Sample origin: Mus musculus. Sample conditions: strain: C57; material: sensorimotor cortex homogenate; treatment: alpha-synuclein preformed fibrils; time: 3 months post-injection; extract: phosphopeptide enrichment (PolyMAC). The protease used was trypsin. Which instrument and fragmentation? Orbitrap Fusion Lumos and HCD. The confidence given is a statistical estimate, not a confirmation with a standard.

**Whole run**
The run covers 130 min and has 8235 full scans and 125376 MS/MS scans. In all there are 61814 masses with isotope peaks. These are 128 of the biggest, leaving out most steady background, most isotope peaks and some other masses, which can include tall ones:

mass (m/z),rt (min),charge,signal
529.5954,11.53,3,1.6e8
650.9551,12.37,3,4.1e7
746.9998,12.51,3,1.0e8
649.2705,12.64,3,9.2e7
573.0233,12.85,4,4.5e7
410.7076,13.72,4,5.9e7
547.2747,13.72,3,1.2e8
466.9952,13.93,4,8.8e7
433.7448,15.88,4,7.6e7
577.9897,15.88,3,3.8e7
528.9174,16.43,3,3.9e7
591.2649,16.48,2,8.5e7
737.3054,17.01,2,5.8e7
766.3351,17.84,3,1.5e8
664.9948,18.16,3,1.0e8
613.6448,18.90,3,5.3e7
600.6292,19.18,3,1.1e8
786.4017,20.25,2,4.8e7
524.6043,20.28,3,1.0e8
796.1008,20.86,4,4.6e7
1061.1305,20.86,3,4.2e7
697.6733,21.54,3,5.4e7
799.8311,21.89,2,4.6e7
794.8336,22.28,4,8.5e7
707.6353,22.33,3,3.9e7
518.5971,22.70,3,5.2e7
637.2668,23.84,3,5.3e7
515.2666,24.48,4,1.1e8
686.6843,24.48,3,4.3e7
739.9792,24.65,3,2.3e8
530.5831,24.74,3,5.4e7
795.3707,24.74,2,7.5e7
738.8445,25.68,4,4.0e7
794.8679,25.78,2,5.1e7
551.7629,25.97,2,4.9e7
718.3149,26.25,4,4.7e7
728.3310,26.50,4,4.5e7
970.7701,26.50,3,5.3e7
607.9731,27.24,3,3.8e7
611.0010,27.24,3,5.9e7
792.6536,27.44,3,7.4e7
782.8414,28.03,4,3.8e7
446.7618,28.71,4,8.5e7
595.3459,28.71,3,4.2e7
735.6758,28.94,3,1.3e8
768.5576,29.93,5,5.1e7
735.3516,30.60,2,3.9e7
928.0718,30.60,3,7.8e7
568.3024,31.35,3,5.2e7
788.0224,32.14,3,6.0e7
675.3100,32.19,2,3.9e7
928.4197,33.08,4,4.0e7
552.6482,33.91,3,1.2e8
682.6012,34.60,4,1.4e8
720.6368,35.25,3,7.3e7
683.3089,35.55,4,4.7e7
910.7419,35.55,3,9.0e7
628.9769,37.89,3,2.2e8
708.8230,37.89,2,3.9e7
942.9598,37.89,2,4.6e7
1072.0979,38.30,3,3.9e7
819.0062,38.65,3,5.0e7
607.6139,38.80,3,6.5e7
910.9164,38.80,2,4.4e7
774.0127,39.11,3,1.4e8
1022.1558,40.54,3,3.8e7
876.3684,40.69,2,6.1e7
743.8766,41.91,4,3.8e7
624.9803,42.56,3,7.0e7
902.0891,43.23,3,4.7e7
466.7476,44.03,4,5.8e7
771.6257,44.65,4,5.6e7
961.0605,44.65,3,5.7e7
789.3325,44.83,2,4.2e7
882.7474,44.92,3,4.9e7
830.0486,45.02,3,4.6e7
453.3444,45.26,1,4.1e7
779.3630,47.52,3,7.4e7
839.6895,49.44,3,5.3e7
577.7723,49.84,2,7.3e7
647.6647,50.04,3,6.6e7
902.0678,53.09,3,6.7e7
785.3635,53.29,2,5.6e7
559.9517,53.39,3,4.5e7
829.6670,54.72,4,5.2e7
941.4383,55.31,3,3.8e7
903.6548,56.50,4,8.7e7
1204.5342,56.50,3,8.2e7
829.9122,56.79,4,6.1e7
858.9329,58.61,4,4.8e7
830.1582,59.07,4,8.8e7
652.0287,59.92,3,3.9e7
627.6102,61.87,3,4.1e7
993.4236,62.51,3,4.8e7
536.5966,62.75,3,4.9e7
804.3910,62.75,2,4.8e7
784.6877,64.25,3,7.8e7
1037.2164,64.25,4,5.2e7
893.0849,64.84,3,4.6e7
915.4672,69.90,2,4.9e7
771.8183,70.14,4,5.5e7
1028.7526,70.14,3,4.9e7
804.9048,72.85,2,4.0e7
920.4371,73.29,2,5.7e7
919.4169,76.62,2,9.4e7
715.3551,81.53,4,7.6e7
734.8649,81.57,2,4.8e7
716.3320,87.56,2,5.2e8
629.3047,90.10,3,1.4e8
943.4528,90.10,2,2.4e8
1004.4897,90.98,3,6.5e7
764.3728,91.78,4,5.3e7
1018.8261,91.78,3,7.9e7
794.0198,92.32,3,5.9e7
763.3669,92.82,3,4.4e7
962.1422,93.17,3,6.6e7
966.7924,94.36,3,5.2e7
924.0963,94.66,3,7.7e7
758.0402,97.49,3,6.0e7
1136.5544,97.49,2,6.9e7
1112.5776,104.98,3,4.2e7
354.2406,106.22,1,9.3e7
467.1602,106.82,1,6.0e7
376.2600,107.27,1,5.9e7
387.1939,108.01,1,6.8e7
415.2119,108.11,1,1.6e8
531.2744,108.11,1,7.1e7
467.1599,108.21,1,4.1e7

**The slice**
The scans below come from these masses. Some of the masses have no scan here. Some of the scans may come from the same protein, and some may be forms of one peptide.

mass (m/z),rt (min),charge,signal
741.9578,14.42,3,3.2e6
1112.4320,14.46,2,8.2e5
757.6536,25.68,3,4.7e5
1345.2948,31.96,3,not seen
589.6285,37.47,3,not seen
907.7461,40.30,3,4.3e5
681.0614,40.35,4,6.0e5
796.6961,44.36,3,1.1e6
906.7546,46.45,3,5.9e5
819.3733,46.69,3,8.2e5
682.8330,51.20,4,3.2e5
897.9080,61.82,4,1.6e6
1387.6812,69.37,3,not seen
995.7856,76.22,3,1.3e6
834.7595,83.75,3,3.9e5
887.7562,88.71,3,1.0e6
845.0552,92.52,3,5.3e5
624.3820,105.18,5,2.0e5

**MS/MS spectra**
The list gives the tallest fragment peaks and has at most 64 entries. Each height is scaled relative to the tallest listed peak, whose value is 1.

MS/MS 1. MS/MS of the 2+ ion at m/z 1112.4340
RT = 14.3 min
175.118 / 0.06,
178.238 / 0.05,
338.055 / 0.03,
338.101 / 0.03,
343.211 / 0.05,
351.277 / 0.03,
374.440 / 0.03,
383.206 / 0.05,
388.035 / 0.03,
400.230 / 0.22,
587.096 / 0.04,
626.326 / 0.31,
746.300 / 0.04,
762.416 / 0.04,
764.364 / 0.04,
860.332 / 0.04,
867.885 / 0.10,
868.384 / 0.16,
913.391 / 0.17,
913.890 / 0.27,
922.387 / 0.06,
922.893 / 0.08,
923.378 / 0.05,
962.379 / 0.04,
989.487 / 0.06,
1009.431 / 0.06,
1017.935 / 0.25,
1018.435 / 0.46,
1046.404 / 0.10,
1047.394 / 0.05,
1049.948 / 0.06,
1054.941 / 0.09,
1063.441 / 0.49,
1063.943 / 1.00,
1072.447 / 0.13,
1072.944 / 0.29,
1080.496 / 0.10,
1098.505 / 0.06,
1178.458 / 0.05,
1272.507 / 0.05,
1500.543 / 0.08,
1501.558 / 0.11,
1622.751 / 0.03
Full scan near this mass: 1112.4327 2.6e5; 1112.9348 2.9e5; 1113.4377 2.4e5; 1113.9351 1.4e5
Assignment: GGAN[+0.9840]GEC[+57.0215]GRGEPQC[+57.0215]S[+79.9663]PEGPAR, 90%
Protein: Potassium/sodium hyperpolarization-activated cyclic nucleotide-gated channel 2 (Hcn2, O88703)
Fragment assignments: 175.118: y1 | 343.211: y3 | 383.206: y4-NH3 | 400.230: y4 | 626.326: y6 | 860.332: b9 | 913.391: y17-H3PO4++ | 913.890: y17-H3PO4++ isotope | 962.379: y17++ | 1046.404: b11 | 1063.441: prec-H3PO4++ | 1063.943: prec-H3PO4++ isotope | 1080.496: y10-H3PO4 | 1178.458: y10 | 1500.543: b15-H3PO4 | 1501.558: b15-H3PO4 isotope

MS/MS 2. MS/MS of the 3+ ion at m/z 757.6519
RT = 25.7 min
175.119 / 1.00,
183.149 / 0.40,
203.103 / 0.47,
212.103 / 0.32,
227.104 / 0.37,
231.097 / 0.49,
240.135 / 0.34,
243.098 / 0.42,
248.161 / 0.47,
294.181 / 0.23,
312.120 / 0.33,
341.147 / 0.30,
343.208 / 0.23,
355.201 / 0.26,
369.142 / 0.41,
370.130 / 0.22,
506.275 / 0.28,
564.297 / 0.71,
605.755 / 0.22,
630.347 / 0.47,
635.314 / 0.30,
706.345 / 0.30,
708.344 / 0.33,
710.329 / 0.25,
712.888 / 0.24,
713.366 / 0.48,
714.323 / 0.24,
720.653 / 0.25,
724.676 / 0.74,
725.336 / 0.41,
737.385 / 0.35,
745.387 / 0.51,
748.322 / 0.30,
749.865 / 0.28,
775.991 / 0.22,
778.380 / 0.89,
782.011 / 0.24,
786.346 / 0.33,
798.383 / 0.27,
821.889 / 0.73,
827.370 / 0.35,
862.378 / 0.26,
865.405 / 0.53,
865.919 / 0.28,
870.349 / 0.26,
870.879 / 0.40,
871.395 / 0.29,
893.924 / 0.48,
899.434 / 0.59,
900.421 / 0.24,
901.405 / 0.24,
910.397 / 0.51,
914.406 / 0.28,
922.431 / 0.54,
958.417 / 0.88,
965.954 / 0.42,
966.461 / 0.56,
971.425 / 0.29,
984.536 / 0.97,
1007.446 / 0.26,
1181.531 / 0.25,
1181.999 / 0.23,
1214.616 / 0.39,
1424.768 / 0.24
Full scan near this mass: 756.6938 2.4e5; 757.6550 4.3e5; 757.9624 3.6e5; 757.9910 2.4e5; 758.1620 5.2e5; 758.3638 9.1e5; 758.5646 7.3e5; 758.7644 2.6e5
Assignment: [+42.0106]-AESGGSSGSS[+79.9663]QSPERPSSLADR, 50%; alternatively [+42.0106]-AESGGSSGSSQS[+79.9663]PERPSSLADR, 35%; alternatively [+42.0106]-AESGGSSGS[+79.9663]SQSPERPSSLADR, 5%
Positional isomers that this scan does not fully resolve.
Protein: Kelch-like protein 26 (Klhl26, Q8BGY4)
Fragment assignments for the first candidate: 175.119: y1 | 243.098: b2 | 312.120: b3-H2O | 369.142: b4-H2O | 564.297: y10++ | 706.345: y13-H3PO4++ | 745.387: y7 | 749.865: y14-H3PO4++ | 778.380: y15-H3PO4++ | 821.889: y16-H3PO4++ | 827.370: y15++ | 862.378: y16-NH3++ | 865.405: y17-H3PO4++ | 870.879: y16++ | 893.924: y18-H3PO4++ | 914.406: y17++ | 922.431: y19-H3PO4++ | 965.954: y20-H3PO4++ | 966.461: y20-H3PO4++ isotope | 971.425: y19++ | 1214.616: y11

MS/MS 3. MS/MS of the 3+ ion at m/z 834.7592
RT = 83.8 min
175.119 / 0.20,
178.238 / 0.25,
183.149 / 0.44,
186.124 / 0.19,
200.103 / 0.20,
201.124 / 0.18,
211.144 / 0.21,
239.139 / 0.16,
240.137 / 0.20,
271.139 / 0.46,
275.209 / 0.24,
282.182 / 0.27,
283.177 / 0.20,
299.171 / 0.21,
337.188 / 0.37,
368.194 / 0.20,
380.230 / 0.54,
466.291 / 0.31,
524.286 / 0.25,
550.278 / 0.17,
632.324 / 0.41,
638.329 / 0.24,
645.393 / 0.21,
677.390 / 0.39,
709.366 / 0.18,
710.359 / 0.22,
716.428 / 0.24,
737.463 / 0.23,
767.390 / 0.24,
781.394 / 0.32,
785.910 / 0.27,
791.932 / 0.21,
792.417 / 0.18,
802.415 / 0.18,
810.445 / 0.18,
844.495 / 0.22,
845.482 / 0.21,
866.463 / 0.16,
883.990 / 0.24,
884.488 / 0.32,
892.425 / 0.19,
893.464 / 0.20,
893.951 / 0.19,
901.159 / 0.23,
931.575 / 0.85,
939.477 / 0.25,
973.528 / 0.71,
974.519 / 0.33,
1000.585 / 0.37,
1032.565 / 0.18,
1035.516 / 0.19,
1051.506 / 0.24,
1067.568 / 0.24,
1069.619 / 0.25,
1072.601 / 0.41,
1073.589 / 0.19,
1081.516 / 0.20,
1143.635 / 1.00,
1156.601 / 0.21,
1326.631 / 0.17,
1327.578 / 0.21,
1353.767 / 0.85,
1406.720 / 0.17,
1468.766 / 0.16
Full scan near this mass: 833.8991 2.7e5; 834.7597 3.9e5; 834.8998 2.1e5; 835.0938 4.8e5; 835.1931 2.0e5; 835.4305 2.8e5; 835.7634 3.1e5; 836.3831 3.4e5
Assignment: AAQAS[+79.9663]LNALNDPIAVEQALQEKK, 99%
Protein: Utrophin (Utrn, E9Q6R7)
Fragment assignments: 271.139: b3 | 275.209: y2 | 282.182: int PIA | 299.171: int LNA | 524.286: b6-H3PO4 | 638.329: b7-H3PO4 | 645.393: y5 | 677.390: y12++ | 709.366: b8-H3PO4 | 716.428: y6 | 791.932: y14++ | 844.495: y7 | 883.990: y16++ | 884.488: y16++ isotope | 973.528: y8 | 1051.506: b11-H3PO4 | 1067.568: y20-H3PO4++ | 1072.601: y9 | 1143.635: y10 | 1353.767: y12

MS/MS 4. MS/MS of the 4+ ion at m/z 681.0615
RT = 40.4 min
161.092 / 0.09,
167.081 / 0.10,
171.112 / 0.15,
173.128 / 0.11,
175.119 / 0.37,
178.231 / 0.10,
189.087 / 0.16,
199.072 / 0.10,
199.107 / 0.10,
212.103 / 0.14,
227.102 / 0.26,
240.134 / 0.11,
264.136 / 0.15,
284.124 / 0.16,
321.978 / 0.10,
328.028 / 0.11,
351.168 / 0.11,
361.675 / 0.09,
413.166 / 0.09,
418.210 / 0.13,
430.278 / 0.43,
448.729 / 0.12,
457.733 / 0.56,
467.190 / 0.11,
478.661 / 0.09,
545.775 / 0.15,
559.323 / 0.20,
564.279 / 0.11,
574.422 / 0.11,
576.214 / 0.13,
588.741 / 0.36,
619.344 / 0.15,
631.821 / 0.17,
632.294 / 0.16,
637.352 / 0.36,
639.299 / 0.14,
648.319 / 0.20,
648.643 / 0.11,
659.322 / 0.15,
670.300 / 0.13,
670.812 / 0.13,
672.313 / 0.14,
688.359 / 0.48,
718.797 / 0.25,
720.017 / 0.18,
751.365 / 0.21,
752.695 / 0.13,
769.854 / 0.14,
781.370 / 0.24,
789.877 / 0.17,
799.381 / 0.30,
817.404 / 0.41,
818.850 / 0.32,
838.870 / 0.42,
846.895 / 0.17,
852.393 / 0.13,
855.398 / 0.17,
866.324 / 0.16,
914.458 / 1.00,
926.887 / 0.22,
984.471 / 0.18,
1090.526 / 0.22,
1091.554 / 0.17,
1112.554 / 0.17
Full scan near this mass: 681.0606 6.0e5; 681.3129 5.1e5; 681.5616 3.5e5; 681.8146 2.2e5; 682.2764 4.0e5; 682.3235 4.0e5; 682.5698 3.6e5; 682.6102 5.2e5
Assignment: VADEDRLGQKS[+79.9663]PDANMPEEEGVVR, 90%
Protein: CapZ-interacting protein (Rcsd1, Q3UZA1)
Fragment assignments: 171.112: b2 | 175.119: y1 | 199.107: int PE-CO | 227.102: int PE | 284.124: int PDA | 430.278: y4 | 448.729: y8-H2O++ | 457.733: y8++ | 559.323: y5 | 688.359: y6 | 781.370: b7-H2O | 789.877: b15-H3PO4++ | 799.381: b7 | 817.404: y7 | 838.870: b15++ | 855.398: b16-H3PO4++ | 914.458: y8 | 984.471: b9 | 1112.554: b10

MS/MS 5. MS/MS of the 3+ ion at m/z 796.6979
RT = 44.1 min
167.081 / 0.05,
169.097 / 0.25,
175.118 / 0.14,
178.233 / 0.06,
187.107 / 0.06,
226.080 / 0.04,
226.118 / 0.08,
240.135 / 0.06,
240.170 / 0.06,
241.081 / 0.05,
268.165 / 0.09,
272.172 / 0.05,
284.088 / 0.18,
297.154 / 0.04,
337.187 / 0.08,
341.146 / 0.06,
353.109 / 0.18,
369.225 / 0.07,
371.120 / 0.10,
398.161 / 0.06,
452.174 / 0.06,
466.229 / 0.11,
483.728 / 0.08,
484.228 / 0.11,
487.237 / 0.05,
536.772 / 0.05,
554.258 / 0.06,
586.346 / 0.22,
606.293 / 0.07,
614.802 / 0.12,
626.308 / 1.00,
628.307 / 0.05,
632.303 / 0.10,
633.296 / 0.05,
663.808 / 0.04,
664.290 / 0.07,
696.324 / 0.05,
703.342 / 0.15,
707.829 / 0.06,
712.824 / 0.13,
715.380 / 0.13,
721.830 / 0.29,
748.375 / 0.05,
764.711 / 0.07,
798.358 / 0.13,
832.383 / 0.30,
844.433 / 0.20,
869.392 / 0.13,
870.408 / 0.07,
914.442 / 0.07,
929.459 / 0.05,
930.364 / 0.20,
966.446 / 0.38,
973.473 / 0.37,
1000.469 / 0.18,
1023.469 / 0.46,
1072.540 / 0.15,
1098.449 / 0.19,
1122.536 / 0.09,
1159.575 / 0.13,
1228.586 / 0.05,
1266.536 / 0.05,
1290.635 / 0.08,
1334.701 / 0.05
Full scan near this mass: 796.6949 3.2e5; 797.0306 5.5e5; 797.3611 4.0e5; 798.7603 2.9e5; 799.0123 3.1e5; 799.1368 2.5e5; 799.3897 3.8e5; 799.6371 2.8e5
Assignment: APES[+79.9663]PPAAEPAPAVGPAGDPC[+57.0215]PPR, 99%
Protein: Polymerase (RNA) II (DNA directed) polypeptide M (Polr2m, A0A3B2WBC6)
Fragment assignments: 169.097: b2 | 175.118: y1 | 226.118: int GPA | 240.135: int PAA | 268.165: int PAV | 272.172: y2 | 337.187: int PPAA | 341.146: int PAGD | 369.225: y3 | 466.229: int PPAAE | 483.728: y9++ | 626.308: y5 | 632.303: b7-H3PO4 | 703.342: b8-H3PO4 | 798.358: y7 | 832.383: b9-H3PO4 | 869.392: y8 | 930.364: b9 | 966.446: y9 | 1000.469: b11-H3PO4 | 1023.469: y10 | 1098.449: b11 | 1122.536: y11 | 1266.536: b13 | 1290.635: y13

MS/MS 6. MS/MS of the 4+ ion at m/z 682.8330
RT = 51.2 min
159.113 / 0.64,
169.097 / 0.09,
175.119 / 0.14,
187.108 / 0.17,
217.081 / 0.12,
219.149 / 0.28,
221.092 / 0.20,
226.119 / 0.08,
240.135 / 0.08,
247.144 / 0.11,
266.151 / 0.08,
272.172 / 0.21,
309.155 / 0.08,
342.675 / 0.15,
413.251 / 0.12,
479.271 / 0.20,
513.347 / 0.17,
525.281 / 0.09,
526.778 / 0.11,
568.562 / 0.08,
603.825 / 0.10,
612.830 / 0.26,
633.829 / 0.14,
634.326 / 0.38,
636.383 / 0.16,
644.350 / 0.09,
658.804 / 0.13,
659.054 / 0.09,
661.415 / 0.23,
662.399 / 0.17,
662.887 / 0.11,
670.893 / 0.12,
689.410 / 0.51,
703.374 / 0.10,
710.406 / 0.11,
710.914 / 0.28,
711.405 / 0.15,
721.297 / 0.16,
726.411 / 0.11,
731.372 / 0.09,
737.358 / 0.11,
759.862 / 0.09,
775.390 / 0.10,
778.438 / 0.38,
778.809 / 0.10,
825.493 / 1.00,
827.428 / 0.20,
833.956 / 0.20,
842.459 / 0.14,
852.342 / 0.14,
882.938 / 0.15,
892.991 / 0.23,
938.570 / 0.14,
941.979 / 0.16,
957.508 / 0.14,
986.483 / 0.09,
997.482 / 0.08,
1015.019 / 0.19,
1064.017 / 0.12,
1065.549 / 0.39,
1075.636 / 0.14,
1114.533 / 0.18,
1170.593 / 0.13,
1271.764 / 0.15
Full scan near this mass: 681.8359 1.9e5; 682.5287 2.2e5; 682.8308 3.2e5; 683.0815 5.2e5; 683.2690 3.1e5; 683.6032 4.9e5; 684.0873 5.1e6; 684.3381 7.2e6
Assignment: RAPPGPLPPAASPGPPAAS[+79.9663]PPAAPSS[+79.9663]PR, 20%; alternatively RAPPGPLPPAAS[+79.9663]PGPPAAS[+79.9663]PPAAPSSPR, 15%; alternatively RAPPGPLPPAAS[+79.9663]PGPPAASPPAAPSS[+79.9663]PR, 10%; alternatively RAPPGPLPPAASPGPPAAS[+79.9663]PPAAPS[+79.9663]SPR, 10%
Positional isomers that this scan does not fully resolve.
Protein: Potassium/sodium hyperpolarization-activated cyclic nucleotide-gated channel 2 (Hcn2, O88703), if the peptide is right
Fragment assignments for the first candidate: 175.119: y1 | 240.135: b5++ | 272.172: y2 | 479.271: b5 | 525.281: y5-H3PO4 | 661.415: a7 | 689.410: b7 | 759.862: y16-H3PO4++

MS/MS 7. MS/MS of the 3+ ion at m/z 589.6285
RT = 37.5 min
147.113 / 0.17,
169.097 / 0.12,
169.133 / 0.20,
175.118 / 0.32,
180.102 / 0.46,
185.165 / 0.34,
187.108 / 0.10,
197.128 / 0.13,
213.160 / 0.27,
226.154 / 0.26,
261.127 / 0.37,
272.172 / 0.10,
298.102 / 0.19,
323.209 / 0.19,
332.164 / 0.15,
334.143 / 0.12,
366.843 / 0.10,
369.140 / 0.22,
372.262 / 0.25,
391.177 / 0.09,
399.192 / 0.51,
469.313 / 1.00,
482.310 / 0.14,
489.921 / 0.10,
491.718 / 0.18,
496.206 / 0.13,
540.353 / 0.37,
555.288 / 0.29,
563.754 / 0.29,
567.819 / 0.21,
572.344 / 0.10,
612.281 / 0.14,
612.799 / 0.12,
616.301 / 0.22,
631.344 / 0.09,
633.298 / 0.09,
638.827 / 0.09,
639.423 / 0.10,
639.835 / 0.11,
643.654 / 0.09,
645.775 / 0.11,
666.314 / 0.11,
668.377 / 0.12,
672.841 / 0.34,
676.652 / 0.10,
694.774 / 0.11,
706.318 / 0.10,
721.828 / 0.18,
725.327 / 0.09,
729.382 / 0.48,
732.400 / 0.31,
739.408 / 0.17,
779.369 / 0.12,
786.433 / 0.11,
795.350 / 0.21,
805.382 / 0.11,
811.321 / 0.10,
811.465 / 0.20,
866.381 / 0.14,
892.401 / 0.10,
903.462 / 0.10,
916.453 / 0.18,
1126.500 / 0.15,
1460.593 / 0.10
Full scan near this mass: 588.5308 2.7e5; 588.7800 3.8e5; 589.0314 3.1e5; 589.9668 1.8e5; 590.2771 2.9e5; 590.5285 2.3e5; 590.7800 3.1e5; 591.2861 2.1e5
Assignment: no peptide assigned

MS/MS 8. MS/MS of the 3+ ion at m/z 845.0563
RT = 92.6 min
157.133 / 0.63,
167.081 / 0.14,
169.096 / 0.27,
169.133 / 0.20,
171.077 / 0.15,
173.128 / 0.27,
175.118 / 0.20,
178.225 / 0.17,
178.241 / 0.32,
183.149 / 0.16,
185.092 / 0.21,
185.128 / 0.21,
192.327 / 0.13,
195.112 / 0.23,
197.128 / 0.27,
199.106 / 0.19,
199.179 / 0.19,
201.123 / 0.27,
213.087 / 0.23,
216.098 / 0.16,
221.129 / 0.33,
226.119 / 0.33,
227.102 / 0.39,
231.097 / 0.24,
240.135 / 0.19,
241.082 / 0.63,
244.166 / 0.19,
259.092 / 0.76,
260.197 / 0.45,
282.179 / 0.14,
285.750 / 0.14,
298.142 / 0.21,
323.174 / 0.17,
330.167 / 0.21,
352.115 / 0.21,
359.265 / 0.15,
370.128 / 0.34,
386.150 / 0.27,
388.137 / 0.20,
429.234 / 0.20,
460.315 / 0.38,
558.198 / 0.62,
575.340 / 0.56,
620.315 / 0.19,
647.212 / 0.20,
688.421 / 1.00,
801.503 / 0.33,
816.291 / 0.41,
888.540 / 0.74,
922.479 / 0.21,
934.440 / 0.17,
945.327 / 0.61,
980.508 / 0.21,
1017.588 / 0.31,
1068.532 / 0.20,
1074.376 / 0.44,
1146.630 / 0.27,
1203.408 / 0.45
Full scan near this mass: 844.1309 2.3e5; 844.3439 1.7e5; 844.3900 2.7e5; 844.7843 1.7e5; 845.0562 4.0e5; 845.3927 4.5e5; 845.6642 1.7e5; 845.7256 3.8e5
Assignment: AIPAGC[+57.0215]GDEEEEEEESILDTVLK, 99%
Protein: Complexin-2 (Cplx2, P84086)
Fragment assignments: 157.133: a2 | 185.128: b2 | 226.119: int PAG | 260.197: y2 | 282.179: b3 | 330.167: int ESI | 359.265: y3 | 386.150: int PAGC[+57.0215] | 388.137: int EEE | 429.234: int SILD | 460.315: y4 | 558.198: int PAGC[+57.0215]GD | 575.340: y5 | 688.421: y6 | 801.503: y7 | 888.540: y8 | 1017.588: y9 | 1146.630: y10

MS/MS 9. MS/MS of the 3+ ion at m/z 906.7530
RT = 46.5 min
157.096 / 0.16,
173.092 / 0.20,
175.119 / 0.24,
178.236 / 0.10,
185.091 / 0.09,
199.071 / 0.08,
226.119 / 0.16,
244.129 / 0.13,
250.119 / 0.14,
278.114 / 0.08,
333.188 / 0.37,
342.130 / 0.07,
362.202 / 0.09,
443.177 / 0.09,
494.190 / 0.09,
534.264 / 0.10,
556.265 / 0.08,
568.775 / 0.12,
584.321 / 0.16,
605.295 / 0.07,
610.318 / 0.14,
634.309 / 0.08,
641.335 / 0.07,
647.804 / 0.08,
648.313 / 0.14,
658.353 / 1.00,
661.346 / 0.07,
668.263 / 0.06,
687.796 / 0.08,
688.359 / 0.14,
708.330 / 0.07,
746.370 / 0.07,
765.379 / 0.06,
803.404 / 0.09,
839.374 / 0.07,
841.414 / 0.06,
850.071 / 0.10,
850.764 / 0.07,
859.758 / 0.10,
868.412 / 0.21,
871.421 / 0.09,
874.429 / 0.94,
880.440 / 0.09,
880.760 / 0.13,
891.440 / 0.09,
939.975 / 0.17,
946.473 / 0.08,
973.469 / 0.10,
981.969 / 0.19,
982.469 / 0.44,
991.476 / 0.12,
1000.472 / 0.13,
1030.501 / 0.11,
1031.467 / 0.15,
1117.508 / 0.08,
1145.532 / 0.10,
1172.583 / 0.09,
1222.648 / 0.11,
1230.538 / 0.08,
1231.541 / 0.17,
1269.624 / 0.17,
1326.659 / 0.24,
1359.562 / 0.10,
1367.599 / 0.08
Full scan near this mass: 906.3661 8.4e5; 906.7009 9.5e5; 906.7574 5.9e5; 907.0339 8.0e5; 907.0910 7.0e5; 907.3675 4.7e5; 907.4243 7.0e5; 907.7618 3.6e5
Assignment: TAAPSPDRRDS[+79.9663]ASPGAASGLDPLDSAR, 45%; alternatively TAAPSPDRRDSAS[+79.9663]PGAASGLDPLDSAR, 35%; alternatively TAAPS[+79.9663]PDRRDSASPGAASGLDPLDSAR, 10%
Positional isomers that this scan does not fully resolve.
Protein: Potassium/sodium hyperpolarization-activated cyclic nucleotide-gated channel 2 (Hcn2, O88703)
Fragment assignments for the first candidate: 173.092: b2 | 175.119: y1 | 226.119: b3-H2O | 244.129: b3 | 333.188: y3 | 534.264: b10++ | 568.775: b11-H3PO4++ | 647.804: b13-H3PO4++ | 658.353: y6 | 687.796: b13-H2O++ | 981.969: b21-H3PO4++ | 982.469: b21-H3PO4++ isotope | 1031.467: y20-NH3++ | 1172.583: y12 | 1326.659: y14

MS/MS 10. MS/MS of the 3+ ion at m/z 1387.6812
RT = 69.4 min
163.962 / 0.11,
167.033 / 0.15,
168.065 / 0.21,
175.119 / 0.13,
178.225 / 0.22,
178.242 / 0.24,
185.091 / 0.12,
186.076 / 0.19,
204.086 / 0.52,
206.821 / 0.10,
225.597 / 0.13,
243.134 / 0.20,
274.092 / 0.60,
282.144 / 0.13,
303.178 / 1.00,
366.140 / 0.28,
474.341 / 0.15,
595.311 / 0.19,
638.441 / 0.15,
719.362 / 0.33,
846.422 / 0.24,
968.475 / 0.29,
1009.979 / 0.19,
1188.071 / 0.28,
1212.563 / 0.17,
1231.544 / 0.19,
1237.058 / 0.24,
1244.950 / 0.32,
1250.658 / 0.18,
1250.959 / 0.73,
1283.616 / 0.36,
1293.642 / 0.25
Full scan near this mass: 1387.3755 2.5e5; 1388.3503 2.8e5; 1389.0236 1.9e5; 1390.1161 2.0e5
Assignment: LEAPPSPSLGSGLGSKPLPPYPTEPSS[+79.9663]PERSPPSPATDQR, 40%; alternatively LEAPPSPSLGSGLGSKPLPPYPTEPSSPERS[+79.9663]PPSPATDQR, 5%; alternatively LEAPPSPSLGSGLGSKPLPPYPTEPS[+79.9663]SPERSPPSPATDQR, 5%
Positional isomers that this scan does not fully resolve.
Protein: Capping protein, Arp2/3 and myosin-I linker protein 2 (Carmil2, Q3V3V9), if the peptide is right
Fragment assignments for the first candidate: 175.119: y1 | 243.134: b2 | 282.144: int PPS | 303.178: y2 | 595.311: b6 | 719.362: y13++ | 968.475: y9 | 1188.071: y22-H3PO4++ | 1237.058: y22++

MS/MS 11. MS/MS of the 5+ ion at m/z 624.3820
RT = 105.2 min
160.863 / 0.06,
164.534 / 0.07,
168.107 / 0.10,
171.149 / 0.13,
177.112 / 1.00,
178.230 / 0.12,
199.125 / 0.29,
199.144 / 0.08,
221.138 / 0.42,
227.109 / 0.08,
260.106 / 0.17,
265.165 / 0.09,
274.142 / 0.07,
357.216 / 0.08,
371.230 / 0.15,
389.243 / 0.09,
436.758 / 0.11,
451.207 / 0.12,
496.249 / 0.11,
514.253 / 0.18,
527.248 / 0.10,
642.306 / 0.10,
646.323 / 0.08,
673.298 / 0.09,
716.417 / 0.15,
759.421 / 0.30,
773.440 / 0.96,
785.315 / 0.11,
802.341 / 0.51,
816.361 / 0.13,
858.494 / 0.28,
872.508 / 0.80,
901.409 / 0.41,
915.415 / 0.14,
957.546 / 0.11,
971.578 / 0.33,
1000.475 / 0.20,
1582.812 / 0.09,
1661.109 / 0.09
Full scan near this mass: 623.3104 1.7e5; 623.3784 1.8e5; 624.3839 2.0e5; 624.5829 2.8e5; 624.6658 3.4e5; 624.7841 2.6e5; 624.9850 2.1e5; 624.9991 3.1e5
Assignment: unassigned
Part of the spectrum fits: MQVNAEEVVVGDLVEIK, 3+, precursor 624.67. Ions: 260.106: b2 | 673.298: b6 | 716.417: y6 | 773.440: y7 | 802.341: b7 | 872.508: y8 | 901.409: b8 | 971.578: y9 | 1000.475: b9

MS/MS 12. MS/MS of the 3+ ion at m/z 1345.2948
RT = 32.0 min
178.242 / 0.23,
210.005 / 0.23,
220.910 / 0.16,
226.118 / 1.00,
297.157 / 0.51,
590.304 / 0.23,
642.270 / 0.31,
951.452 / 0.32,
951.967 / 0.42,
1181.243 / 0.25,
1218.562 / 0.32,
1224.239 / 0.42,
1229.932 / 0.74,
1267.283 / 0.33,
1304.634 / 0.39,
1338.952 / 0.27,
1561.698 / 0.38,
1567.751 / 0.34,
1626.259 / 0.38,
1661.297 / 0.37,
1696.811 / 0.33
Assignment: no confident match

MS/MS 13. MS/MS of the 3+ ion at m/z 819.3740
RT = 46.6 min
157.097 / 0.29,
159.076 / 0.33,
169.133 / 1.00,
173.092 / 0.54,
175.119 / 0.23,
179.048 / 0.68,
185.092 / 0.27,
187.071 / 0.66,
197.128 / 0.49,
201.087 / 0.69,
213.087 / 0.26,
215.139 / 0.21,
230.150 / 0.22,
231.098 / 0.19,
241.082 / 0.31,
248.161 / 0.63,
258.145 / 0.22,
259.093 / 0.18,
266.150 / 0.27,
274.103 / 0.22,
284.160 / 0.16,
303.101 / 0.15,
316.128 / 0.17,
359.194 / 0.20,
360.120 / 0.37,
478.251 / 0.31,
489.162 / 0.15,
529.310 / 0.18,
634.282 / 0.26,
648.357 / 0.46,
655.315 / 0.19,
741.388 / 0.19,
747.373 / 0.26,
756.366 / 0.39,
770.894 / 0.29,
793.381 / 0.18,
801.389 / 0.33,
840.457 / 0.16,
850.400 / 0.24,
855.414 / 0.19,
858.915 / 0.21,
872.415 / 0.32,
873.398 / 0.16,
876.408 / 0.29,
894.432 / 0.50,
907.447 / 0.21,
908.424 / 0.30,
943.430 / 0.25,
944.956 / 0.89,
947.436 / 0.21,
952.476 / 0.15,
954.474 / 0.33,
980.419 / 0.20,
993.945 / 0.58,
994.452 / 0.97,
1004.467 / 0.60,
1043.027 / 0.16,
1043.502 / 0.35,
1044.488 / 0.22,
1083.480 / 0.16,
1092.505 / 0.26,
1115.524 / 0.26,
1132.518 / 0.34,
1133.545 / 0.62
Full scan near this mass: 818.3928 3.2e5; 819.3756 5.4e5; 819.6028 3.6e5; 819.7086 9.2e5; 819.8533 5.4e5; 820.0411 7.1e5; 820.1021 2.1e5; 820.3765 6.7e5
Assignment: GESPVTADVSRGS[+79.9663]PEC[+57.0215]VGLTETK, 75%; alternatively GESPVTADVS[+79.9663]RGSPEC[+57.0215]VGLTETK, 20%
Positional isomers that this scan does not fully resolve.
Protein: Stromal interaction molecule 2 (Stim2, P83093)
Fragment assignments for the first candidate: 159.076: a2 | 187.071: b2 | 230.150: y2-H2O | 248.161: y2 | 266.150: int SPV-H2O | 274.103: b3 | 284.160: int SPV | 359.194: y3-H2O | 478.251: y4 | 648.357: y6 | 858.915: y16-H3PO4++ | 894.432: y17-H3PO4++ | 907.447: y8 | 943.430: b10 | 944.956: y18-H3PO4++ | 993.945: y18++ | 994.452: y18++ isotope | 1133.545: y10

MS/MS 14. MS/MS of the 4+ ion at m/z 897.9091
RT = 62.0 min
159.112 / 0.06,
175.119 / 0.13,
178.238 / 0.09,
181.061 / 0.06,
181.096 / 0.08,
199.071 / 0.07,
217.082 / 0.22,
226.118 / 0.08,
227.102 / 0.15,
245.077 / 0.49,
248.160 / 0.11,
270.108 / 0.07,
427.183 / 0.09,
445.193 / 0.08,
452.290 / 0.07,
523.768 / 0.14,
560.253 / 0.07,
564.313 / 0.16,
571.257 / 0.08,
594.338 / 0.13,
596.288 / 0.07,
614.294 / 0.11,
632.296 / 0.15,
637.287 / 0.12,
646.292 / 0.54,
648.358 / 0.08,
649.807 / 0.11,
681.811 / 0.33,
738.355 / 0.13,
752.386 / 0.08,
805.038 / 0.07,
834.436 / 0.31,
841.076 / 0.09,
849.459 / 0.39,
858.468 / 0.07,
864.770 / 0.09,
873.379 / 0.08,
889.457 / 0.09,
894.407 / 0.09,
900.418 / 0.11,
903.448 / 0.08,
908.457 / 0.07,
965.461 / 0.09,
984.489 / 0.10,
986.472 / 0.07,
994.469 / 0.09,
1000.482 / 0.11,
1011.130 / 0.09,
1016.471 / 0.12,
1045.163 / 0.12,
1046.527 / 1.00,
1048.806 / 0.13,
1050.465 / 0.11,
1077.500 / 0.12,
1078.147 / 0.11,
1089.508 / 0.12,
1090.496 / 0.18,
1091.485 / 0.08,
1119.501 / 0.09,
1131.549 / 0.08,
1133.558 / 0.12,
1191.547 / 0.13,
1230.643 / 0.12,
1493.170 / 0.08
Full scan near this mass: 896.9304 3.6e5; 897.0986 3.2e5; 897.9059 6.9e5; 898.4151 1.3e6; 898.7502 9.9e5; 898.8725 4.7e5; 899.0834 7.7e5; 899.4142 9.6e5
Assignment: DELSLEDSSRGES[+79.9663]PVTADVSRGSPEC[+57.0215]VGLTETK as its M+1 isotope, 45%; alternatively DELSLEDSSRGESPVTADVSRGS[+79.9663]PEC[+57.0215]VGLTETK as its M+1 isotope, 10%; alternatively DELSLEDS[+79.9663]SRGESPVTADVSRGSPEC[+57.0215]VGLTETK as its M+1 isotope, 10%; alternatively DELSLEDSS[+79.9663]RGESPVTADVSRGSPEC[+57.0215]VGLTETK as its M+1 isotope, 10%
Positional isomers that this scan does not fully resolve.
Protein: Stromal interaction molecule 2 (Stim2, P83093), if the peptide is right
Fragment assignments for the first candidate: 217.082: a2 | 245.077: b2 | 248.160: y2 | 427.183: b4-H2O | 445.193: b4 | 648.358: y6 | 889.457: y8-H2O | 894.407: b25+++ | 900.418: y25+++ | 903.448: y17++ | 1077.500: y30+++ | 1133.558: y10 | 1191.547: y22-NH3++

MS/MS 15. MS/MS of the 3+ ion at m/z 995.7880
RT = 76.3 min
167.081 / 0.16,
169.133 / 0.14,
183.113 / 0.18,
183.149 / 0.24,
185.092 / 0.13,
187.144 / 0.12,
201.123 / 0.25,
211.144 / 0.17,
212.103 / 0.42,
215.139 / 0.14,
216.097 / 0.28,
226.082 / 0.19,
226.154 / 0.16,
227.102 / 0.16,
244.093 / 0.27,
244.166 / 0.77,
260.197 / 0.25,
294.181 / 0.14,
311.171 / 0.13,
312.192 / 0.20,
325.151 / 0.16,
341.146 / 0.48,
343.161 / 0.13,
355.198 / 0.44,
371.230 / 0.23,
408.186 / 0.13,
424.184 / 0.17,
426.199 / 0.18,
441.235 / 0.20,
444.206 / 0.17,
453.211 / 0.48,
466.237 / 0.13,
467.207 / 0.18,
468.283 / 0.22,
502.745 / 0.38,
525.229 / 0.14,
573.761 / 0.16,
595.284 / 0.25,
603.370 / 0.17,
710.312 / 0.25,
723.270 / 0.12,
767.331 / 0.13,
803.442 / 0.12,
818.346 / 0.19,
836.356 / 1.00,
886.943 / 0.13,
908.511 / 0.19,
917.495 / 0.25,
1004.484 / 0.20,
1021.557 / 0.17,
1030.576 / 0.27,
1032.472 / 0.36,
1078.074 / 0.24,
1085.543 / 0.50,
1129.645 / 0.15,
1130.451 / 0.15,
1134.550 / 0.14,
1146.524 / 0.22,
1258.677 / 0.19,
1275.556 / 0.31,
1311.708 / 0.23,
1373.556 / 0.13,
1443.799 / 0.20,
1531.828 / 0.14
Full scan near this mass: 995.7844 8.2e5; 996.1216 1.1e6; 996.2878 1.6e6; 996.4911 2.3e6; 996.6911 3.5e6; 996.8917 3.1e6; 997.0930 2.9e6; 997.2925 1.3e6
Assignment: EVNTC[+57.0215]NPSTITGTLSRLS[+79.9663]LDEDEEPK, 30%; alternatively EVNTC[+57.0215]NPSTITGTLS[+79.9663]RLSLDEDEEPK, 10%; alternatively EVNTC[+57.0215]NPSTITGT[+79.9663]LSRLSLDEDEEPK, 5%; alternatively EVNTC[+57.0215]NPSTIT[+79.9663]GTLSRLSLDEDEEPK, 5%
Positional isomers that this scan does not fully resolve.
Protein: Adhesion G protein-coupled receptor B2 (Adgrb2, Q8CGM1), if the peptide is right
Fragment assignments for the first candidate: 201.123: a2 | 226.154: y2-H2O | 244.166: y2 | 325.151: b3-H2O | 343.161: b3 | 355.198: y3-H2O | 426.199: b4-H2O | 444.206: b4 | 1085.543: y20-H3PO4++ | 1134.550: y20++

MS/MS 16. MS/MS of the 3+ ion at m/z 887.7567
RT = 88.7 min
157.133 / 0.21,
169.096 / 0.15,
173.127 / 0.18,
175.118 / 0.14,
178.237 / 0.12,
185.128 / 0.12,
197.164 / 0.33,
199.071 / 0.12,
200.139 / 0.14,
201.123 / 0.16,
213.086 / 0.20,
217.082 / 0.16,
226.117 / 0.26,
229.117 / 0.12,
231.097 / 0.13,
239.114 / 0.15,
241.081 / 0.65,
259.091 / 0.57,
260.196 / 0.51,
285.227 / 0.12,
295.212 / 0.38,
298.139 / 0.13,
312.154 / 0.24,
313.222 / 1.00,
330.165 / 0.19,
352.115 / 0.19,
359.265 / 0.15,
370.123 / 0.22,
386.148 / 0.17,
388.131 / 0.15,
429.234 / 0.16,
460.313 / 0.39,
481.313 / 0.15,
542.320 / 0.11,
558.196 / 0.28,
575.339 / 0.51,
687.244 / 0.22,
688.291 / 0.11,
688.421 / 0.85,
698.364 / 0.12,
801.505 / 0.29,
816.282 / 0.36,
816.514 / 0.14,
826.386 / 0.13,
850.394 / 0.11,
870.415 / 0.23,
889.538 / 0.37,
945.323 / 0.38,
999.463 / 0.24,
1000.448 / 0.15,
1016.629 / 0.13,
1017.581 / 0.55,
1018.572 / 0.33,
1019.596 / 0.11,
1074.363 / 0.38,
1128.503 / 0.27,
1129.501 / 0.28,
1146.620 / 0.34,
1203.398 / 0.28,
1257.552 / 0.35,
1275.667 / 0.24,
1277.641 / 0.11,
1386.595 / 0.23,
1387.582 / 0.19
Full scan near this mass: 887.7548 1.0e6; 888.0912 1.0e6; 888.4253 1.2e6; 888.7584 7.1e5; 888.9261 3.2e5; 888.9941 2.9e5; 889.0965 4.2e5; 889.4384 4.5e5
Relative to scan 8, this peptide measures about 128.10 Da heavier. Recurring here: scan 8's y2, y3, y4, y5, y6, y7, y9 and y10. Moved by the same mass: that scan's b2 to 313.222 (b3 here).
Assignment: KAIPAGC[+57.0215]GDEEEEEEESILDTVLK, 99%
Protein: Complexin-2 (Cplx2, P84086)
Fragment assignments: 157.133: int AI-CO | 169.096: int PA | 173.127: int SI-CO | 185.128: int AI | 199.071: int ES-H2O | 200.139: b2 | 201.123: int SI | 217.082: int ES | 226.117: int PAG | 229.117: int LD | 231.097: int EE-CO | 241.081: int EE-H2O | 259.091: int EE | 260.196: y2 | 285.227: a3 | 295.212: b3-H2O | 312.154: int ESI-H2O | 313.222: b3 | 330.165: int ESI | 359.265: y3 | 370.123: int EEE-H2O | 386.148: int PAGC[+57.0215] | 388.131: int EEE | 429.234: int SILD | 460.313: y4 | 481.313: b5 | 558.196: int PAGC[+57.0215]GD | 575.339: y5 | 688.421: y6 | 698.364: b7 | 801.505: y7 | 870.415: b9 | 999.463: b10 | 1017.581: y9 | 1128.503: b11 | 1129.501: b11 isotope | 1146.620: y10 | 1257.552: b12 | 1275.667: y11 | 1386.595: b13

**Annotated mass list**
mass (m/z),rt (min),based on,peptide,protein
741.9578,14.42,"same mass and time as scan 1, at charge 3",GGAN[+0.9840]GEC[+57.0215]GRGEPQC[+57.0215]S[+79.9663]PEGPAR,Hcn2
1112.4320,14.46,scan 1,GGAN[+0.9840]GEC[+57.0215]GRGEPQC[+57.0215]S[+79.9663]PEGPAR,Hcn2
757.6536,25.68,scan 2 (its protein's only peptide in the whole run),[+42.0106]-AESGGSSGSS[+79.9663]QSPERPSSLADR (site uncertain),Klhl26 (rests on one peptide)
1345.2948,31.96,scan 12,not assigned,-
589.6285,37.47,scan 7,not assigned,-
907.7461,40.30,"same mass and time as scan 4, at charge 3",VADEDRLGQKS[+79.9663]PDANMPEEEGVVR,Rcsd1
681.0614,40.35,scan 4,VADEDRLGQKS[+79.9663]PDANMPEEEGVVR,Rcsd1
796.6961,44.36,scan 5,APES[+79.9663]PPAAEPAPAVGPAGDPC[+57.0215]PPR,Polr2m
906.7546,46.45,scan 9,TAAPSPDRRDS[+79.9663]ASPGAASGLDPLDSAR (site uncertain),Hcn2
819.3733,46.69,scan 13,GESPVTADVSRGS[+79.9663]PEC[+57.0215]VGLTETK (site uncertain),Stim2
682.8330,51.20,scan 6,RAPPGPLPPAASPGPPAAS[+79.9663]PPAAPSS[+79.9663]PR (only a guess),"Hcn2, if the peptide is right"
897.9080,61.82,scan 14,DELSLEDSSRGES[+79.9663]PVTADVSRGSPEC[+57.0215]VGLTETK as its M+1 isotope (only a guess),"Stim2, if the peptide is right"
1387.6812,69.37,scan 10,LEAPPSPSLGSGLGSKPLPPYPTEPSS[+79.9663]PERSPPSPATDQR (only a guess),"Carmil2, if the peptide is right"
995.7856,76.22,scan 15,EVNTC[+57.0215]NPSTITGTLSRLS[+79.9663]LDEDEEPK (only a guess),"Adgrb2, if the peptide is right"
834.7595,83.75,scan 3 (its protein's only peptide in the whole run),AAQAS[+79.9663]LNALNDPIAVEQALQEKK,Utrn (rests on one peptide)
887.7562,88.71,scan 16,KAIPAGC[+57.0215]GDEEEEEEESILDTVLK,Cplx2
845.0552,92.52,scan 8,AIPAGC[+57.0215]GDEEEEEEESILDTVLK,Cplx2
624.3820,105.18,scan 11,not assigned,-

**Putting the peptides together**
- Scans 1 and 9: 2 peptides of Potassium/sodium hyperpolarization-activated cyclic nucleotide-gated channel 2 (Hcn2, O88703). These scans cover residues 76-96 and 830-856 of its 863 residues. Scan 6 may belong here too.
- Scans 8 and 16: 2 peptides of Complexin-2 (Cplx2, P84086). These scans cover residues 99-122 of its 134 residues.